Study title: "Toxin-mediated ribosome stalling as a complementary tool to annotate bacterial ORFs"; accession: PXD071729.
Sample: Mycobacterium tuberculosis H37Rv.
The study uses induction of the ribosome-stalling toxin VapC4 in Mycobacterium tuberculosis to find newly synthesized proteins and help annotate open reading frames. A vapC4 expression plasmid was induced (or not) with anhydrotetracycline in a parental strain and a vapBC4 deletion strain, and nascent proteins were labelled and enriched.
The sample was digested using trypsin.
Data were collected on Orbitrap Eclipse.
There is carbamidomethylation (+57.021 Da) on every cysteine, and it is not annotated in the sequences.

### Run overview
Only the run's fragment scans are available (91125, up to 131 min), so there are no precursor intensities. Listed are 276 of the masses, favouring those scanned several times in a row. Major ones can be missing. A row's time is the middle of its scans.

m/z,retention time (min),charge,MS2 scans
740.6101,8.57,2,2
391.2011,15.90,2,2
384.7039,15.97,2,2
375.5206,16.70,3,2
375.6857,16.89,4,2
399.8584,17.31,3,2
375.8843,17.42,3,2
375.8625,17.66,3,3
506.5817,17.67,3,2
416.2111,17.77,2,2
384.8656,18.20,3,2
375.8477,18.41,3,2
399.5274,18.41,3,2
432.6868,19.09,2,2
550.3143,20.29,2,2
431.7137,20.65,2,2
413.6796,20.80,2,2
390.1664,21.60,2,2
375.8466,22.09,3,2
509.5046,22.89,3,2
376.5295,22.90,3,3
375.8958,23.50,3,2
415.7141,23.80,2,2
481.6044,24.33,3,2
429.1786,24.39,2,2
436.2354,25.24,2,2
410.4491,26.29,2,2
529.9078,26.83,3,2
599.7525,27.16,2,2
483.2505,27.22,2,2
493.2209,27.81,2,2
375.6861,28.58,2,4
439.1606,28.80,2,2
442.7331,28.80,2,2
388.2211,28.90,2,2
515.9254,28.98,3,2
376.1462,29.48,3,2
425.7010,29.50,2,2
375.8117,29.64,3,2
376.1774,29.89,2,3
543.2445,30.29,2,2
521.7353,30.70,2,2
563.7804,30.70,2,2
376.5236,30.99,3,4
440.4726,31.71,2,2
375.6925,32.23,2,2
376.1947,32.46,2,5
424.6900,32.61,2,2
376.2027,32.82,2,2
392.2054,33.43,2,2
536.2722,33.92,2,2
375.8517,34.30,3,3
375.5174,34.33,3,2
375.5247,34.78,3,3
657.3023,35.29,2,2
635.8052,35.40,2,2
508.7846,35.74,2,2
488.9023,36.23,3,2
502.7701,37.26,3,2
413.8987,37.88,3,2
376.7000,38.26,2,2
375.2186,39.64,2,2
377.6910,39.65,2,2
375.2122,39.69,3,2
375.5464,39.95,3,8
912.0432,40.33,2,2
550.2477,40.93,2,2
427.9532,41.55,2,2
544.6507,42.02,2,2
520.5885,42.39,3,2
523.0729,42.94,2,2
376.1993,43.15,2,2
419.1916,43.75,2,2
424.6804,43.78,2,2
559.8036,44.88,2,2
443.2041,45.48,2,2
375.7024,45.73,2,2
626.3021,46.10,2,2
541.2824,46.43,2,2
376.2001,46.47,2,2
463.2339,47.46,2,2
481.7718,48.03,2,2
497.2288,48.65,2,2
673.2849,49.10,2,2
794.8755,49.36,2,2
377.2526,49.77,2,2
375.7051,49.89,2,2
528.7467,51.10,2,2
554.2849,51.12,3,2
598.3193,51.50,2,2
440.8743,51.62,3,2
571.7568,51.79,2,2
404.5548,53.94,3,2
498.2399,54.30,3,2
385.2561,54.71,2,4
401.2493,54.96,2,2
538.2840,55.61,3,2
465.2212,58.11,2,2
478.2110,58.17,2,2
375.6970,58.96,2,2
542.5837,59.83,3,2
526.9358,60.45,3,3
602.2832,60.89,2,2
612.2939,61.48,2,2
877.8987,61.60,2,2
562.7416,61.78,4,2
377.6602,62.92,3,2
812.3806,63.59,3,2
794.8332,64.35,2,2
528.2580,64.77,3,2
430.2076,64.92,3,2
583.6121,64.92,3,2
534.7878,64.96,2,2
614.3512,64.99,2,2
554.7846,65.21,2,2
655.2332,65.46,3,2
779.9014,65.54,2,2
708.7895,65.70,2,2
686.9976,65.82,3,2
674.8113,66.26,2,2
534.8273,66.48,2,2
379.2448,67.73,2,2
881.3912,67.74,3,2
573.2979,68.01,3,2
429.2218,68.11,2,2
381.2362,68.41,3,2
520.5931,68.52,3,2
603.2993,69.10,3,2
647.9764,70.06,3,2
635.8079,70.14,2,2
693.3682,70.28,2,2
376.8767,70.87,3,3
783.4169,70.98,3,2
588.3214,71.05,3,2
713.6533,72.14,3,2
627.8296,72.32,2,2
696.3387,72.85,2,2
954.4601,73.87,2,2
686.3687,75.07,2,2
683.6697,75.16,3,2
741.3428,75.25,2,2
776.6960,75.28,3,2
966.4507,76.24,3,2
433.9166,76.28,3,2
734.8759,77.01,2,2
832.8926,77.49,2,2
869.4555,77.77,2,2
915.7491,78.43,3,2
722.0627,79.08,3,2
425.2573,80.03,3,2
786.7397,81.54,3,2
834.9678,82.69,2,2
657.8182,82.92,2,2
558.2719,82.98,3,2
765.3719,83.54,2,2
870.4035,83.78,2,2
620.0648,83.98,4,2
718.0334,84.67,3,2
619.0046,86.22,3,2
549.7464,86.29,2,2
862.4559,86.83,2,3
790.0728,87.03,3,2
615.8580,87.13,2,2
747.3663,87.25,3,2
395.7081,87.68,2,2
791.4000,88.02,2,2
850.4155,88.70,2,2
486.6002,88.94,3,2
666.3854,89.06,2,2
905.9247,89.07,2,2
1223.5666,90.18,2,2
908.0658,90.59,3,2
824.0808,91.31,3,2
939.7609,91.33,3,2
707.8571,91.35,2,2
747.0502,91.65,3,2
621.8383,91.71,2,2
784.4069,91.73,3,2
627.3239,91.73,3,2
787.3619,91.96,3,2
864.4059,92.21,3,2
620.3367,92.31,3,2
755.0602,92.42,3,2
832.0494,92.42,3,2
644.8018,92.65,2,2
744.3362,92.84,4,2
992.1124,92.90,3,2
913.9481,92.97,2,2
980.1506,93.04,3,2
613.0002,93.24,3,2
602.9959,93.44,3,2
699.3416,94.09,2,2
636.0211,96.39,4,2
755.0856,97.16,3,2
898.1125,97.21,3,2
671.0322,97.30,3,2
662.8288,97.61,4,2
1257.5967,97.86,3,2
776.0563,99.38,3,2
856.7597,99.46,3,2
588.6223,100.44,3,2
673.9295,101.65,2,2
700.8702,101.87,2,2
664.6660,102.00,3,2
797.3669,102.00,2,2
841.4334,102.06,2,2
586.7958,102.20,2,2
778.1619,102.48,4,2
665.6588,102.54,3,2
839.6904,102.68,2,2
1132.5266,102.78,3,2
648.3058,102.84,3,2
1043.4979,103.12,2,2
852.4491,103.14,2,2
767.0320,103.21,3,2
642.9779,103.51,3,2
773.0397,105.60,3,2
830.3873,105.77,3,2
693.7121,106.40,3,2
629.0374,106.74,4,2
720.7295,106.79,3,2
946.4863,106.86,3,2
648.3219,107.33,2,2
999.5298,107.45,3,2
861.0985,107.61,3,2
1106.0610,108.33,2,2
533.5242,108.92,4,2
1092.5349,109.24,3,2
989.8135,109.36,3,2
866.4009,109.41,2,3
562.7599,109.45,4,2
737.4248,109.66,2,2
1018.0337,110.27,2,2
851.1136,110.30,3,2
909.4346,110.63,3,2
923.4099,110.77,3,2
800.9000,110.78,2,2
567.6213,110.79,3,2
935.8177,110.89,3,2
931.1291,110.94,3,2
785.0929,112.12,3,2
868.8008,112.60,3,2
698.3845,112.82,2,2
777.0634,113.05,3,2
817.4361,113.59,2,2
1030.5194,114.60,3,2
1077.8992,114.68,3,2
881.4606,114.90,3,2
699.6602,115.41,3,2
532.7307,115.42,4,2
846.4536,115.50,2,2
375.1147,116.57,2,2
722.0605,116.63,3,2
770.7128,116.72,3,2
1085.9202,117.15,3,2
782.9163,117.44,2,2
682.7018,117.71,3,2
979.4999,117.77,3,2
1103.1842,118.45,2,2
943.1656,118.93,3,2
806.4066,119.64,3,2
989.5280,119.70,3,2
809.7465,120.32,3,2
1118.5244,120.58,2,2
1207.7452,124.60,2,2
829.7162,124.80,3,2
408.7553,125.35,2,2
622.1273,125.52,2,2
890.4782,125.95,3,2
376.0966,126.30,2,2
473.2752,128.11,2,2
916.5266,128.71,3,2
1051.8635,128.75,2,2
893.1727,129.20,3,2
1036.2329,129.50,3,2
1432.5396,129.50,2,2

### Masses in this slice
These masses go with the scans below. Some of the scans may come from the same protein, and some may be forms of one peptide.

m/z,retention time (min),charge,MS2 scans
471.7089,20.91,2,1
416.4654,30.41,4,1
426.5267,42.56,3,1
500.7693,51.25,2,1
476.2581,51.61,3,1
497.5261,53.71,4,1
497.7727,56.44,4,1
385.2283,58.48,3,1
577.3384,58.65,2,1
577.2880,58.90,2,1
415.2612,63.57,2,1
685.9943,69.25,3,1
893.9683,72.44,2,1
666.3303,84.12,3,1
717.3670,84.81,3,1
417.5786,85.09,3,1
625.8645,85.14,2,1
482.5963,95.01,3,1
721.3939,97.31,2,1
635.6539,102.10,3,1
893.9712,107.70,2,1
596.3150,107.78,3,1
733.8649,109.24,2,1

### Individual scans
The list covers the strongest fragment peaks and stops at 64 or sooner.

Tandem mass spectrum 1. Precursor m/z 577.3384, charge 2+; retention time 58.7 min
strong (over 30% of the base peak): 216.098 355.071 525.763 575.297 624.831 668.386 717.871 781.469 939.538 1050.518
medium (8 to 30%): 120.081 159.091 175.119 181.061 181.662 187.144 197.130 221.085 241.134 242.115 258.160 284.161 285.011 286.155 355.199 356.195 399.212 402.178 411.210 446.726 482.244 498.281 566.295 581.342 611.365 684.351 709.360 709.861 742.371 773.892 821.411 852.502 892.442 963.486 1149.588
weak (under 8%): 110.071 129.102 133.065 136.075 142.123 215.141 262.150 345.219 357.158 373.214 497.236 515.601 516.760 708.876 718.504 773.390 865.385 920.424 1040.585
Rank 1: LTSALGIVHSR - confident, 99%
From: Glutamate synthase [NADPH] large chain (gltB, P96218)
What each peak is: 110.07 [H immonium]; 175.12 [y1]; 187.14 [a2]; 197.13 [b2-H2O]; 215.14 [b2]; 262.15 [y2]; 284.16 [b3-H2O]; 355.20 [b4-H2O]; 373.21 [b4]; 399.21 [y3]; 498.28 [y4]; 611.37 [y5]; 668.39 [y6]; 781.47 [y7]; 852.50 [y8]; 939.54 [y9]; 1040.59 [y10]

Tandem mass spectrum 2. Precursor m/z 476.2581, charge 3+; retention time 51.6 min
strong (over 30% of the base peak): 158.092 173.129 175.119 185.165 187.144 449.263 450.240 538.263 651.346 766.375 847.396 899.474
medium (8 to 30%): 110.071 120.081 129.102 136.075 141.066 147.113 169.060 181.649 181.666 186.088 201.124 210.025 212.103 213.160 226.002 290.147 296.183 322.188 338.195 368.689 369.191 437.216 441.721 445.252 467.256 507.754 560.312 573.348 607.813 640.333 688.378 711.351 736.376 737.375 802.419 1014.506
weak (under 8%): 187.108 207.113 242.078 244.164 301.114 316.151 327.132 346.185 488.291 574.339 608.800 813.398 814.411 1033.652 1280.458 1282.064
Rank 1: LVSLDPNDKVNGR - confident, 99%
From: Glutamate synthase [NADPH] large chain (gltB, P96218)
What each peak is: 158.09 [y1-NH3]; 175.12 [y1]; 185.17 [a2]; 213.16 [b2]; 316.15 [int. SLD]; 327.13 [int. DPN]; 346.19 [y3]; 441.72 [y8-NH3 2+]; 445.25 [y4]; 450.24 [y8 2+]; 507.75 [y9 2+]; 573.35 [y5]; 607.81 [y11 2+]; 688.38 [y6]; 802.42 [y7]; 899.47 [y8]; 1014.51 [y9]

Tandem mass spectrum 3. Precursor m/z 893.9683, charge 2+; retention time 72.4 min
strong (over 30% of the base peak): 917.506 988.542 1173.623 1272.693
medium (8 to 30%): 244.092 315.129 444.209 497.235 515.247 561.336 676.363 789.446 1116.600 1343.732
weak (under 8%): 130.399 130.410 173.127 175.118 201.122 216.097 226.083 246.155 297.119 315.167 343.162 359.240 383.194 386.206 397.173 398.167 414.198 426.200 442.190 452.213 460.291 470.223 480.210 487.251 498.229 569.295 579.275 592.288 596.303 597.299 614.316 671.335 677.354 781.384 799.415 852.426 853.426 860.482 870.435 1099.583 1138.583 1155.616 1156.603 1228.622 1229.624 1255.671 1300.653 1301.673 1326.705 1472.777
Rank 1: TVNEAVGQAGALDTTLAR - confident, 99%
From: Glutamate synthase [NADPH] large chain (gltB, P96218)
What each peak is: 173.13 [a2]; 175.12 [y1]; 201.12 [b2]; 216.10 [int. NE-CO]; 226.08 [int. NE-H2O]; 244.09 [int. NE]; 246.16 [y2]; 297.12 [int. NEA-H2O]; 315.13 [int. NEA]; 315.17 [b3]; 343.16 [int. VNE]; 359.24 [y3]; 414.20 [int. VNEA]; 426.20 [b4-H2O]; 444.21 [b4]; 460.29 [y4]; 487.25 [a5]; 497.24 [b5-H2O]; 515.25 [b5]; 561.34 [y5]; 596.30 [b6-H2O]; 614.32 [b6]; 671.34 [b7]; 676.36 [y6]; 781.38 [b8-H2O]; 789.45 [y7]; 852.43 [b9-H2O]; 860.48 [y8]; 870.44 [b9]; 917.51 [y9]; 988.54 [y10]; 1099.58 [y11-NH3]; 1116.60 [y11]; 1155.62 [y12-H2O]; 1156.60 [y12-NH3]; 1173.62 [y12]; 1255.67 [y13-NH3]; 1272.69 [y13]; 1326.71 [y14-NH3]; 1343.73 [y14]; 1472.78 [y15]

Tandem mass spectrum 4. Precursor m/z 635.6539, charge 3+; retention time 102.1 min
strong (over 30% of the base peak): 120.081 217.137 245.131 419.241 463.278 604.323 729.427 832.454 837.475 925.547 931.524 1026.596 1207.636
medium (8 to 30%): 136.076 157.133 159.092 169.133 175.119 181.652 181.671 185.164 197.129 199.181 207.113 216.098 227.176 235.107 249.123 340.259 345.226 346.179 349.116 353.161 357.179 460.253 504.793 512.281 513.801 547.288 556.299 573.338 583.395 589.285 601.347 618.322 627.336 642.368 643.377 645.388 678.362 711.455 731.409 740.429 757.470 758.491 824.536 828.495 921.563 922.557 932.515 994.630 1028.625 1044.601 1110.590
Rank 1: FSTNTFPSWPLAHPFR - confident, 99%
From: Glutamate synthase [NADPH] large chain (gltB, P96218)
What each peak is: 120.08 [F immonium]; 159.09 [W immonium]; 175.12 [y1]; 207.11 [a2]; 235.11 [b2]; 419.24 [y3]; 512.28 [y8 2+]; 547.29 [y9-NH3 2+]; 556.30 [y4]; 604.32 [y10 2+]; 627.34 [y5]; 740.43 [y6]; 837.48 [y7]; 1110.59 [y9]; 1207.64 [y10]
Probable co-eluting peptide: MITPVGVLDLGR/2 at m/z 635.86, with 245.13 [b2]; 345.23 [y3]; 346.18 [b3]; 460.25 [y4]; 573.34 [y5]; 729.43 [y7]; 828.50 [y8]; 925.55 [y9]; 1026.60 [y10]

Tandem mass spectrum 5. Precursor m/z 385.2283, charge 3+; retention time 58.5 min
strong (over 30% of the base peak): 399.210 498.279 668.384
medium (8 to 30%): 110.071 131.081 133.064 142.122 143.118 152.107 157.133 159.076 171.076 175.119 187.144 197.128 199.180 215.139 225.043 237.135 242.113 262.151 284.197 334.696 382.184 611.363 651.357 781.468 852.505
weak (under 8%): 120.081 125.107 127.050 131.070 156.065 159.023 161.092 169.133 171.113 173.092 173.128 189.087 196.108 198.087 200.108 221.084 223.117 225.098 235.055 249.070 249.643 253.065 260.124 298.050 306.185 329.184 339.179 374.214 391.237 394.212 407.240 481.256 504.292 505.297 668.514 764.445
The same neutral mass as scan 1, in a different charge state and at about the same time. Recurring here: that scan's y1, y2, y3, y4, y5, y6, y7 and y8.
Rank 1: LTSALGIVHSR - confident, 99%
From: Glutamate synthase [NADPH] large chain (gltB, P96218)
What each peak is: 110.07 [H immonium]; 131.08 [int. SA-CO]; 143.12 [int. LG-CO]; 159.08 [int. SA]; 161.09 [int. TS-CO]; 171.08 [int. TS-H2O]; 171.11 [int. LG]; 175.12 [y1]; 187.14 [a2]; 189.09 [int. TS]; 197.13 [b2-H2O]; 200.11 [y3 2+]; 215.14 [b2]; 225.10 [int. HS]; 237.14 [int. VH]; 242.11 [int. TSA-H2O]; 249.64 [y4 2+]; 260.12 [int. TSA]; 262.15 [y2]; 284.20 [int. LGI]; 306.19 [y5 2+]; 329.18 [int. SALG]; 334.70 [y6 2+]; 382.18 [y3-NH3]; 391.24 [y7 2+]; 399.21 [y3]; 407.24 [int. GIVH]; 481.26 [y4-NH3]; 498.28 [y4]; 611.36 [y5]; 651.36 [y6-NH3]; 668.38 [y6]; 764.45 [y7-NH3]; 781.47 [y7]; 852.51 [y8]

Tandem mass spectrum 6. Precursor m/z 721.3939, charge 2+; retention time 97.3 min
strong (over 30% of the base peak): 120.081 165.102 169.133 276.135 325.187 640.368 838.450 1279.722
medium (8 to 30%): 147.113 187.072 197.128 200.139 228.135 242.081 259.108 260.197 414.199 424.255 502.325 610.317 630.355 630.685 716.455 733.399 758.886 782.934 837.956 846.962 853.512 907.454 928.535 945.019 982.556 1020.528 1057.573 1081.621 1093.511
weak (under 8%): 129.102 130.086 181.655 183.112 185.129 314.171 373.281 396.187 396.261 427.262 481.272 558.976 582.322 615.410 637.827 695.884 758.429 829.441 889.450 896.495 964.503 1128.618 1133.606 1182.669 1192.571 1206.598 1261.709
Rank 1: IAEAEGLQVLGWR - probable, 90%
From: Glutamate synthase [NADPH] large chain (gltB, P96218)
What each peak is: 185.13 [b2]; 314.17 [b3]; 758.43 [y6]; 928.54 [y8]; 1057.57 [y9]; 1128.62 [y10]
Probable co-eluting peptide: FQPVQVGEPTVEHTIEILK/3 at m/z 722.06, with 147.11 [y1]; 260.20 [y2]; 276.14 [b2]; 373.28 [y3]; 502.33 [y4]; 615.41 [y5]; 716.46 [y6]; 853.51 [y7]; 982.56 [y8]; 1081.62 [y9]; 1182.67 [y10]; 1279.72 [y11]

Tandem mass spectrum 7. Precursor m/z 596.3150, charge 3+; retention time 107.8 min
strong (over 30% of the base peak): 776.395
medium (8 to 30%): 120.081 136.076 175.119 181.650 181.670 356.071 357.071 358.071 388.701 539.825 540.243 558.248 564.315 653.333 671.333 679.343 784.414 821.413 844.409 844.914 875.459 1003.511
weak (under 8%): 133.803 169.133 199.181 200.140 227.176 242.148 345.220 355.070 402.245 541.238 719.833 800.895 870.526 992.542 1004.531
Rank 1: SGDGAGILIQVPDEFLR - confident, 99%
From: Glutamate synthase [NADPH] large chain (gltB, P96218)
What each peak is: 120.08 [F immonium]; 175.12 [y1]; 199.18 [int. IL-CO]; 227.18 [int. IL]; 242.15 [int. IQ]; 388.70 [y6 2+]; 540.24 [b7-H2O]; 558.25 [b7]; 564.32 [y4]; 653.33 [b8-H2O]; 671.33 [b8]; 679.34 [y5]; 776.40 [y6]; 784.41 [b9]; 875.46 [y7]; 1003.51 [y8]

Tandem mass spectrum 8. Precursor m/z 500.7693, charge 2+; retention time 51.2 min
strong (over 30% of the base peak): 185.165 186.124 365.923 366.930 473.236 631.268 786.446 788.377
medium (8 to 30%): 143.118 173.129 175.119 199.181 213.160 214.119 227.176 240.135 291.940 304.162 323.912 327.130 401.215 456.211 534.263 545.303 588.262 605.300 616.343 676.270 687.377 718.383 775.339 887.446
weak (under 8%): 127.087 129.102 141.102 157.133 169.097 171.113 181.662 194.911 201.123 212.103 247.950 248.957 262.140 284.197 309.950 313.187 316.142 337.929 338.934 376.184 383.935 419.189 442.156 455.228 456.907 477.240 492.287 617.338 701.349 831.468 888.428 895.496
Against scan 2, the neutral mass is about 426.23 Da lighter. Recurring here: scan 2's b2. Shifted by that mass: scan 2's y7 to 376.18 (y3 here), y8 to 473.24 (y4 here).
Rank 1: LVSLDPNDK - confident, 99%
From: Glutamate synthase [NADPH] large chain (gltB, P96218)
What each peak is: 129.10 [y1-H2O]; 185.17 [a2]; 213.16 [b2]; 262.14 [y2]; 327.13 [int. DPN]; 376.18 [y3]; 442.16 [int. DPND]; 455.23 [y4-H2O]; 456.21 [y4-NH3]; 473.24 [y4]; 588.26 [y5]; 701.35 [y6]; 788.38 [y7]; 887.45 [y8]
Probable co-eluting peptide: GIILAGGSGTR/2 at m/z 501.29, with 171.11 [b2]; 175.12 [y1]; 284.20 [b3]; 477.24 [y5]; 534.26 [y6]; 605.30 [y7]; 718.38 [y8]; 831.47 [y9]

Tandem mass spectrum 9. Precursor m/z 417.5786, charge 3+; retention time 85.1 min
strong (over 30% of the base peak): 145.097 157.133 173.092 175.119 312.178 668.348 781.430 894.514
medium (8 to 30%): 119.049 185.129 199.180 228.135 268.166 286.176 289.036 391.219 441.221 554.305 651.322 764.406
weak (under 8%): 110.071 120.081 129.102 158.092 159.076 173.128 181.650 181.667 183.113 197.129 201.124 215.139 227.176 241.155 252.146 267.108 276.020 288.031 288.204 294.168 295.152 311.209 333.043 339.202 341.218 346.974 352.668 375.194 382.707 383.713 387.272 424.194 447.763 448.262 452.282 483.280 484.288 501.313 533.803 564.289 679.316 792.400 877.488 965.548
Rank 1: AITALLNLEHR - confident, 99%
From: Glutamate synthase [NADPH] large chain (gltB, P96218)
What each peak is: 110.07 [H immonium]; 145.10 [int. TA-CO]; 157.13 [a2]; 158.09 [y1-NH3]; 173.09 [int. TA]; 175.12 [y1]; 185.13 [b2]; 197.13 [int. IT-H2O]; 199.18 [int. LL-CO]; 215.14 [int. IT]; 227.18 [int. LL]; 228.14 [int. LN]; 267.11 [int. EH]; 268.17 [b3-H2O]; 286.18 [b3]; 294.17 [y2-H2O]; 295.15 [y2-NH3]; 312.18 [y2]; 339.20 [b4-H2O]; 341.22 [int. LLN]; 382.71 [y6-NH3 2+]; 391.22 [y6 2+]; 424.19 [y3-NH3]; 441.22 [y3]; 447.76 [y7 2+]; 448.26 [y7 2+ isotope]; 452.28 [b5-H2O]; 483.28 [y8 2+]; 533.80 [y9 2+]; 554.31 [y4]; 651.32 [y5-NH3]; 668.35 [y5]; 764.41 [y6-NH3]; 781.43 [y6]; 877.49 [y7-NH3]; 894.51 [y7]; 965.55 [y8]

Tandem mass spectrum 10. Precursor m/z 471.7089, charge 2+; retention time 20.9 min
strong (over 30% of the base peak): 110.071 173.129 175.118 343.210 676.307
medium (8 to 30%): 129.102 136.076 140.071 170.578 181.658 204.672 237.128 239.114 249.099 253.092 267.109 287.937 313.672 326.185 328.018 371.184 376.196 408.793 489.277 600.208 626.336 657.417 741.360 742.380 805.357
Rank 1: HESMDPAR - probable, 95%
From: Glutamate synthase [NADPH] large chain (gltB, P96218)
What each peak is: 110.07 [H immonium]; 175.12 [y1]; 239.11 [a2]; 249.10 [b2-H2O]; 267.11 [b2]; 326.19 [y3-NH3]; 343.21 [y3]; 600.21 [b5]; 676.31 [y6]; 805.36 [y7]
Probable co-eluting peptide: TVDHISGGR/2 at m/z 471.24, with 376.20 [y4]; 489.28 [y5]; 626.34 [y6]; 741.36 [y7]

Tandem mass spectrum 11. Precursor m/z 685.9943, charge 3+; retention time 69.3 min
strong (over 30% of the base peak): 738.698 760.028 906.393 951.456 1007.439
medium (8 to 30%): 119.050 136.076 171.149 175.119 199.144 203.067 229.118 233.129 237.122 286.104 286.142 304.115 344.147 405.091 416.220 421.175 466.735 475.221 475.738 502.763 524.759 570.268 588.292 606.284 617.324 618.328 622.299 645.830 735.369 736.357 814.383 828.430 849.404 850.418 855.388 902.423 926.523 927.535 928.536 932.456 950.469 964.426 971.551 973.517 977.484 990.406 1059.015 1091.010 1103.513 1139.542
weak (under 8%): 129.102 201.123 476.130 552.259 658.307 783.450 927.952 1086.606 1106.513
Rank 1: IAHNGEINTVTGNENWMR - probable, 90%
From: Glutamate synthase [NADPH] large chain (gltB, P96218)
What each peak is: 175.12 [y1]; 466.74 [b9-H2O 2+]; 475.22 [y3-NH3]; 475.74 [b9 2+]; 606.28 [y4]; 622.30 [b6]; 735.37 [b7]; 906.39 [y7]; 932.46 [b9-H2O]; 950.47 [b9]; 990.41 [y8-NH3]; 1007.44 [y8]; 1106.51 [y9]

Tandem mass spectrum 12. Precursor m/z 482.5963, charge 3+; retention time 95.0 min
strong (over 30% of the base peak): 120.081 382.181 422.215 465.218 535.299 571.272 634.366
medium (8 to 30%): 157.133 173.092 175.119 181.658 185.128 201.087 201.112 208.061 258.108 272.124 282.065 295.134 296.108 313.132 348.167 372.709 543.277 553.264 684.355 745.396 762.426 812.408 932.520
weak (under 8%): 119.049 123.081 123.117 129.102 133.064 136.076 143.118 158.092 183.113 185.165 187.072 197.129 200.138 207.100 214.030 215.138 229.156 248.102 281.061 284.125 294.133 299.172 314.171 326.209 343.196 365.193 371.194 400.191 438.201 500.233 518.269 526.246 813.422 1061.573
Against scan 6, this peptide measures about 3.99 Da heavier. Recurring here: scan 6's b2 and b3. Moved by the same mass: that scan's y6 to 762.43, y9 to 1061.57.
Rank 1: IAEAEGLQVLGW[Trp->Kynurenin]R - probable, 90%
From: Glutamate synthase [NADPH] large chain (gltB, P96218)
What each peak is: 157.13 [a2]; 158.09 [y1-NH3]; 173.09 [int. AE-CO]; 175.12 [y1]; 185.13 [b2]; 187.07 [int. EG]; 201.09 [int. AE]; 248.10 [int. GW[Trp->Kynurenin]]; 258.11 [int. AEG]; 272.12 [int. AEA]; 299.17 [int. GLQ]; 314.17 [b3]; 348.17 [y2-NH3]; 365.19 [y2]; 371.19 [int. AEGL]; 422.22 [y3]; 518.27 [y4-NH3]; 535.30 [y4]; 543.28 [a6]; 553.26 [b6-H2O]; 571.27 [b6]; 634.37 [y5]; 684.36 [b7]; 745.40 [y6-NH3]; 762.43 [y6]; 812.41 [b8]; 1061.57 [y9]

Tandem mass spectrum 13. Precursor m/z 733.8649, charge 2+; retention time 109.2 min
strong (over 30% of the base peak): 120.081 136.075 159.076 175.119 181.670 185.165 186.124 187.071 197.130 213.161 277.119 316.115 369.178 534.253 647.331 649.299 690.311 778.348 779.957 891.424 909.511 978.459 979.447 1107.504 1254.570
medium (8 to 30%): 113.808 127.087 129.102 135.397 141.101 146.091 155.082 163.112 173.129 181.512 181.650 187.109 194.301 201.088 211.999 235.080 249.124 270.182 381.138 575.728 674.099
Rank 1: LVFESIEDMLDR - confident, 99%
From: Glutamate synthase [NADPH] large chain (gltB, P96218)
What each peak is: 120.08 [F immonium]; 175.12 [y1]; 185.17 [a2]; 213.16 [b2]; 649.30 [y5]; 778.35 [y6]; 891.42 [y7]; 978.46 [y8]; 1107.50 [y9]; 1254.57 [y10]

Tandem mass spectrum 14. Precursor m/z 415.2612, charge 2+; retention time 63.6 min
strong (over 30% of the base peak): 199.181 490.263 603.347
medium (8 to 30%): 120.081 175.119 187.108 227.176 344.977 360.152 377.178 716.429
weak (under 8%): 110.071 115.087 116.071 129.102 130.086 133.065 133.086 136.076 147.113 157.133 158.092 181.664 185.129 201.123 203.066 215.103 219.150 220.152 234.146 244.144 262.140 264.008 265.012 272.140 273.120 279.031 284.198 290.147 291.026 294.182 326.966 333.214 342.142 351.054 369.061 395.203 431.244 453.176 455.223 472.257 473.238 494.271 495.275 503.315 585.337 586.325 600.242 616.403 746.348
Rank 1: IIILSDR - confident, 99%
From: Glutamate synthase [NADPH] large chain (gltB, P96218)
What each peak is: 158.09 [y1-NH3]; 175.12 [y1]; 199.18 [a2]; 201.12 [int. LS]; 203.07 [int. SD]; 227.18 [b2]; 273.12 [y2-NH3]; 290.15 [y2]; 360.15 [y3-NH3]; 377.18 [y3]; 473.24 [y4-NH3]; 490.26 [y4]; 585.34 [y5-H2O]; 586.33 [y5-NH3]; 603.35 [y5]; 716.43 [y6]

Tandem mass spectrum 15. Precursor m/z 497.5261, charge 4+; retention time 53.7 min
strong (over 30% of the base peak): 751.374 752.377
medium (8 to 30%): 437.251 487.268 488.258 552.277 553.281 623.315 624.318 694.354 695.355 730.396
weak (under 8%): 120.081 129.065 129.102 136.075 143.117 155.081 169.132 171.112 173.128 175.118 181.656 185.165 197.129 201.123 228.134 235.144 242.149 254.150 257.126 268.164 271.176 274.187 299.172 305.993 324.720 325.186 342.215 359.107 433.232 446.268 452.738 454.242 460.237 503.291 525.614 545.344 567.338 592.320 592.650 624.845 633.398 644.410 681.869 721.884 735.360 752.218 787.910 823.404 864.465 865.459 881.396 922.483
Relative to scan 2, the neutral mass is about 560.32 Da heavier. Shared peaks include scan 2's y1. Shifted by that mass, divided by the ion's charge: scan 2's y8 2+ to 730.40 (y13 2+ here), y9 2+ to 787.91 (y14 2+ here).
Rank 1: LVSLDPNDKVNGRPHGLR - probable, 90%
From: Glutamate synthase [NADPH] large chain (gltB, P96218)
What each peak is: 175.12 [y1]; 185.17 [a2]; 271.18 [y2-NH3]; 487.27 [y13 3+]; 503.29 [y9 2+]; 525.61 [y14 3+]; 567.34 [y10 2+]; 592.32 [y16 3+]; 592.65 [y16 3+ isotope]; 624.85 [y11 2+]; 681.87 [y12 2+]; 721.88 [y13-NH3 2+]; 730.40 [y13 2+]; 787.91 [y14 2+]

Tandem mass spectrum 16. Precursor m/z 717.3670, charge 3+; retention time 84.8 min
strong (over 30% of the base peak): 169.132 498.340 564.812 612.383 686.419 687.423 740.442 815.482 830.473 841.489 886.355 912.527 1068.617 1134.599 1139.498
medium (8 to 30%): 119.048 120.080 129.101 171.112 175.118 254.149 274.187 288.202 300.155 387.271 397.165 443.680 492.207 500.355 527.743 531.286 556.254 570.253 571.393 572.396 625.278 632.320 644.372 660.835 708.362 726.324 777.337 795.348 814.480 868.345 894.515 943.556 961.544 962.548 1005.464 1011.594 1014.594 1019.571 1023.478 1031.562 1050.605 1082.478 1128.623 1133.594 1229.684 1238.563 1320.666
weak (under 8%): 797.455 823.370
Rank 1: VCHLDTCPVGVATQNPLLR - confident, 99%
From: Glutamate synthase [NADPH] large chain (gltB, P96218)
What each peak is: 171.11 [int. VA]; 175.12 [y1]; 254.15 [int. PVG]; 288.20 [y2]; 397.17 [b3]; 443.68 [b7 2+]; 492.21 [b8 2+]; 498.34 [y4]; 570.25 [b10 2+]; 612.38 [y5]; 625.28 [b5]; 726.32 [b6]; 740.44 [y6]; 841.49 [y7]; 868.35 [b7-H2O]; 886.36 [b7]; 894.52 [y8-H2O]; 912.53 [y8]; 1011.59 [y9]; 1050.61 [y10-H2O]; 1068.62 [y10]; 1082.48 [b9]; 1139.50 [b10]; 1238.56 [b11]
Probable co-eluting peptide: GM[Oxidation]TNAISVLAVADR/2 at m/z 717.37, with 531.29 [y5]; 644.37 [y6]; 830.47 [y8]; 943.56 [y9]; 1014.59 [y10]; 1229.68 [y12]

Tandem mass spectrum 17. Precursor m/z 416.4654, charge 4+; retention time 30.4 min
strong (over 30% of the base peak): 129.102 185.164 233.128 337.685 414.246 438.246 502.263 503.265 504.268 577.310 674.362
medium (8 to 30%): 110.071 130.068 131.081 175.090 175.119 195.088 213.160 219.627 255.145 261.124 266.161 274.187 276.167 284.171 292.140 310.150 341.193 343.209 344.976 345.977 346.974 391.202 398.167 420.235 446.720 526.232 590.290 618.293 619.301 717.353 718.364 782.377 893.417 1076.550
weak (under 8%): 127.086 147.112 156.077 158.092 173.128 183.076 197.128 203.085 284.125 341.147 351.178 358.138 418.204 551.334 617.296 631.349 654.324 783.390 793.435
Rank 1: MAQGAKPGEGGQLPGHK - confident, 99%
From: Glutamate synthase [NADPH] large chain (gltB, P96218)
What each peak is: 110.07 [H immonium]; 129.10 [y1-H2O]; 147.11 [y1]; 175.09 [a2]; 203.09 [b2]; 219.63 [y4 2+]; 266.16 [y2-H2O]; 276.17 [y5 2+]; 284.17 [y2]; 341.19 [y3]; 420.24 [y4-H2O]; 438.25 [y4]; 551.33 [y5]; 793.44 [y8]; 1076.55 [y11]

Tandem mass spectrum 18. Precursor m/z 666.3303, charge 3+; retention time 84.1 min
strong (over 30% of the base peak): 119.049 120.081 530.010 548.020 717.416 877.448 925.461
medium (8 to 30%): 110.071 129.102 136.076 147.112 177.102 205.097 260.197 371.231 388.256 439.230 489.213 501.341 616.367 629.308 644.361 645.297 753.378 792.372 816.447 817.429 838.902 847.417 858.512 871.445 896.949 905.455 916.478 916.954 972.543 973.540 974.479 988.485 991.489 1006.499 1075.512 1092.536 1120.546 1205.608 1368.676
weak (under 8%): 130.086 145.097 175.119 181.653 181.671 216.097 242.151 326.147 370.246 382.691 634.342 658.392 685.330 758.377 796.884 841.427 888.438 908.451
Rank 1: FGVTSHYLTNCTDLQIK - confident, 99%
From: Glutamate synthase [NADPH] large chain (gltB, P96218)
What each peak is: 110.07 [H immonium]; 120.08 [F immonium]; 129.10 [y1-H2O]; 130.09 [y1-NH3]; 136.08 [Y immonium]; 147.11 [y1]; 177.10 [a2]; 205.10 [b2]; 216.10 [int. TN]; 242.15 [int. LQ]; 260.20 [y2]; 326.15 [int. TSH]; 370.25 [y3-H2O]; 371.23 [y3-NH3]; 388.26 [y3]; 439.23 [y7 2+]; 489.21 [int. TSHY]; 501.34 [y4]; 616.37 [y5]; 629.31 [b6]; 717.42 [y6]; 753.38 [y12 2+]; 792.37 [b7]; 796.88 [y13 2+]; 838.90 [y14-NH3 2+]; 847.42 [y14 2+]; 877.45 [y7]; 888.44 [y15-NH3 2+]; 896.95 [y15 2+]; 905.46 [b8]; 916.95 [y16-NH3 2+]; 925.46 [y16 2+]; 988.49 [b9-H2O]; 991.49 [y8]; 1006.50 [b9]; 1075.51 [y9-NH3]; 1092.54 [y9]; 1120.55 [b10]; 1205.61 [y10]; 1368.68 [y11]

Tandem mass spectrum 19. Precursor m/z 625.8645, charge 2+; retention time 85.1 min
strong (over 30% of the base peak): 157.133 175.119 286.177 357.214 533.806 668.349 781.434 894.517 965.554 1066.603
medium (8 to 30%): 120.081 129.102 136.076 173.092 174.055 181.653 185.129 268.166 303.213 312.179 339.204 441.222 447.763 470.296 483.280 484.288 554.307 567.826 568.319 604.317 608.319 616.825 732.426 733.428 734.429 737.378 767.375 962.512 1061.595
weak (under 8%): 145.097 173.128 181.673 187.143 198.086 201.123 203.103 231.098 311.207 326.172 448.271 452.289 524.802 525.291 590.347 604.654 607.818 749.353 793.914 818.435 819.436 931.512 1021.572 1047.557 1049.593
Same neutral mass as scan 9, in a different charge state and at about the same time. Recurring here: that scan's y4, y5, y6, y7, y7 2+, y8, y8 2+ and y9 2+.
Rank 1: AITALLNLEHR - confident, 99%
From: Glutamate synthase [NADPH] large chain (gltB, P96218)
What each peak is: 145.10 [int. TA-CO]; 157.13 [a2]; 173.09 [int. TA]; 175.12 [y1]; 185.13 [b2]; 268.17 [b3-H2O]; 286.18 [b3]; 312.18 [y2]; 339.20 [b4-H2O]; 357.21 [b4]; 441.22 [y3]; 447.76 [y7 2+]; 452.29 [b5-H2O]; 470.30 [b5]; 483.28 [y8 2+]; 524.80 [y9-H2O 2+]; 525.29 [y9-NH3 2+]; 533.81 [y9 2+]; 554.31 [y4]; 590.35 [y10 2+]; 668.35 [y5]; 781.43 [y6]; 894.52 [y7]; 965.55 [y8]; 1066.60 [y9]

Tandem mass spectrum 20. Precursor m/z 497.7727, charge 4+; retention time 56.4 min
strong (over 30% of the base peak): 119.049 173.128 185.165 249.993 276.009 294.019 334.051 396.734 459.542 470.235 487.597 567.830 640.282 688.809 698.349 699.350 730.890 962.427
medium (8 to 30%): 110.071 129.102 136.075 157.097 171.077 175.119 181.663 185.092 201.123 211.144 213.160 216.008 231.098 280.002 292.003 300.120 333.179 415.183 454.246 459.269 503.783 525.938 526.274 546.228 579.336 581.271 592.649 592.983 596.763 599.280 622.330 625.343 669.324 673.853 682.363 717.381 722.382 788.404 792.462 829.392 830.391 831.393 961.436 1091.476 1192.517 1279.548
Against scan 15, this peptide measures about 0.99 Da heavier. The peaks in common include that scan's y1. Moved by the same mass, divided by the ion's charge: that scan's y9 2+ to 503.78, y10 2+ to 567.83, y11 2+ to 625.34, y12 2+ to 682.36, y13 2+ to 730.89.
Rank 1: LVSLDPNDKVN[Deamidated]GRPHGLR - confident, 99%
From: Glutamate synthase [NADPH] large chain (gltB, P96218)
What each peak is: 110.07 [H immonium]; 175.12 [y1]; 185.17 [a2]; 213.16 [b2]; 396.73 [y7 2+]; 454.25 [y8 2+]; 487.60 [y13 3+]; 503.78 [y9 2+]; 525.94 [y14 3+]; 526.27 [y14 3+ isotope]; 567.83 [y10 2+]; 579.34 [y5]; 592.65 [y16 3+]; 592.98 [y16 3+ isotope]; 625.34 [y11 2+]; 669.32 [int. PNDKVN[Deamidated]]; 673.85 [y12-NH3 2+]; 682.36 [y12 2+]; 730.89 [y13 2+]; 788.40 [y14 2+]; 792.46 [y7]

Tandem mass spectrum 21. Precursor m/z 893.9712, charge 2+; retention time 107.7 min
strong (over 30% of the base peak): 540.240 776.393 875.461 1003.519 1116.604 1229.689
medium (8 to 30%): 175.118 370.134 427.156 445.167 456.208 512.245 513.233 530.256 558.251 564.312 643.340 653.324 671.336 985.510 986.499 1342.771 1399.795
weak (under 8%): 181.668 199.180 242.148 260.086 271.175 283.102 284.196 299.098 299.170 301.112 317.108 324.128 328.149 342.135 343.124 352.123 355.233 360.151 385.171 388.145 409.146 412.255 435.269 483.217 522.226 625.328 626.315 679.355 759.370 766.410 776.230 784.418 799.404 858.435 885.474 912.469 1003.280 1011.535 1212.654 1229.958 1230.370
The same neutral mass as scan 7, in a different charge state and at about the same time. Recurring here: that scan's b7, b8, b9, y1, y4, y6, y7 and y8.
Rank 1: SGDGAGILIQVPDEFLR - confident, 99%
From: Glutamate synthase [NADPH] large chain (gltB, P96218)
What each peak is: 175.12 [y1]; 242.15 [int. IQ]; 260.09 [b3]; 271.18 [y2-NH3]; 284.20 [int. GIL]; 299.10 [b4-H2O]; 299.17 [int. GAGI]; 301.11 [int. GDGA]; 317.11 [b4]; 355.23 [int. LIQ]; 360.15 [a5]; 370.13 [b5-H2O]; 388.15 [b5]; 427.16 [b6-H2O]; 435.27 [y3]; 445.17 [b6]; 530.26 [a7]; 540.24 [b7-H2O]; 558.25 [b7]; 564.31 [y4]; 643.34 [a8]; 653.32 [b8-H2O]; 671.34 [b8]; 759.37 [y6-NH3]; 766.41 [b9-H2O]; 776.39 [y6]; 784.42 [b9]; 858.44 [y7-NH3]; 875.46 [y7]; 912.47 [b10]; 985.51 [y8-H2O]; 986.50 [y8-NH3]; 1003.52 [y8]; 1011.54 [b11]; 1116.60 [y9]; 1212.65 [y10-NH3]; 1229.69 [y10]; 1342.77 [y11]; 1399.80 [y12]

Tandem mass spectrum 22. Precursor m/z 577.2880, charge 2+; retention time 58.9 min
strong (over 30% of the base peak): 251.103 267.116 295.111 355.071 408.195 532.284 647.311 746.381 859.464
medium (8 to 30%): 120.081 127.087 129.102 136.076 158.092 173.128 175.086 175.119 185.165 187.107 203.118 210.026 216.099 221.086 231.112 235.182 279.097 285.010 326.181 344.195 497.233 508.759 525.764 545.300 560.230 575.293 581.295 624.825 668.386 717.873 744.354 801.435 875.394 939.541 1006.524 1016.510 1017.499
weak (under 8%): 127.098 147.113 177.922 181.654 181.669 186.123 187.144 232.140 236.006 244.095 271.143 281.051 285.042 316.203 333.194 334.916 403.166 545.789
Rank 1: M[Oxidation]FLVDTAQGR - confident, 99%
From: Glutamate synthase [NADPH] large chain (gltB, P96218)
What each peak is: 120.08 [F immonium]; 158.09 [y1-NH3]; 175.12 [y1]; 231.11 [b2-CH4SO]; 232.14 [y2]; 267.12 [a2]; 295.11 [b2]; 344.20 [b3-CH4SO]; 408.20 [b3]; 532.28 [y5]; 647.31 [y6]; 746.38 [y7]; 859.46 [y8]; 1006.52 [y9]

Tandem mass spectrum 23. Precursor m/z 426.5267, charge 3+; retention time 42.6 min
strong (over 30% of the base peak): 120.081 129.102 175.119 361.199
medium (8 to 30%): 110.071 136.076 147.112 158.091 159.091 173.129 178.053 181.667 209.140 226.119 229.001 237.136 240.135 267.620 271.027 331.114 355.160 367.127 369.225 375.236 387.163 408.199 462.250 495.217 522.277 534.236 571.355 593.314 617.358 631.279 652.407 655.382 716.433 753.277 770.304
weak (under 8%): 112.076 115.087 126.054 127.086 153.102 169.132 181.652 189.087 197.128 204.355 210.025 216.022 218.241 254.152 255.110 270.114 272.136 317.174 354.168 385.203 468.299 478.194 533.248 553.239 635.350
Rank 1: FDRDPNGDWR - confident, 99%
From: Glutamate synthase [NADPH] large chain (gltB, P96218)
What each peak is: 120.08 [F immonium]; 158.09 [y1-NH3]; 159.09 [W immonium]; 175.12 [y1]; 267.62 [b4 2+]; 361.20 [y2]; 387.16 [int. DRD]; 533.25 [y4]; 534.24 [b4]; 631.28 [b5]

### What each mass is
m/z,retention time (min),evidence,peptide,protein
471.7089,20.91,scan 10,HESMDPAR,gltB
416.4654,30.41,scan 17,MAQGAKPGEGGQLPGHK,gltB
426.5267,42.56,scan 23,FDRDPNGDWR,gltB
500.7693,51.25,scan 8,LVSLDPNDK,gltB
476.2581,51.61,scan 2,LVSLDPNDKVNGR,gltB
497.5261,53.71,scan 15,LVSLDPNDKVNGRPHGLR,gltB
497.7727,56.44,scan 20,LVSLDPNDKVN[Deamidated]GRPHGLR,gltB
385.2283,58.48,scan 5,LTSALGIVHSR,gltB
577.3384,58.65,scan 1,LTSALGIVHSR,gltB
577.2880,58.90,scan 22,M[Oxidation]FLVDTAQGR,gltB
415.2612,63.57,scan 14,IIILSDR,gltB
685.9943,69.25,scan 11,IAHNGEINTVTGNENWMR,gltB
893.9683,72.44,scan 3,TVNEAVGQAGALDTTLAR,gltB
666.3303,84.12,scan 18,FGVTSHYLTNCTDLQIK,gltB
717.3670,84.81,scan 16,VCHLDTCPVGVATQNPLLR,gltB
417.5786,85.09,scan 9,AITALLNLEHR,gltB
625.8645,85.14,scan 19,AITALLNLEHR,gltB
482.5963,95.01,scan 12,IAEAEGLQVLGW[Trp->Kynurenin]R,gltB
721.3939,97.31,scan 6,IAEAEGLQVLGWR,gltB
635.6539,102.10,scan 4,FSTNTFPSWPLAHPFR,gltB
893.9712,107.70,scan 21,SGDGAGILIQVPDEFLR,gltB
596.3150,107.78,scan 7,SGDGAGILIQVPDEFLR,gltB
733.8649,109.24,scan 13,LVFESIEDMLDR,gltB

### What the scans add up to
- Scans 1, 2, 3, 4, 5, 6, 7, 8, 9, 10, 11, 12, 13, 14, 15, 16, 17, 18, 19, 20, 21, 22 and 23: 18 peptides of Glutamate synthase [NADPH] large chain (gltB, P96218). These scans cover residues 38-48, 57-73, 110-122, 218-244, 246-263, 326-333, 410-419, 574-591, 629-635, 696-707, 928-937, 949-982, 1141-1159 and 1191-1208 of its 1527 residues.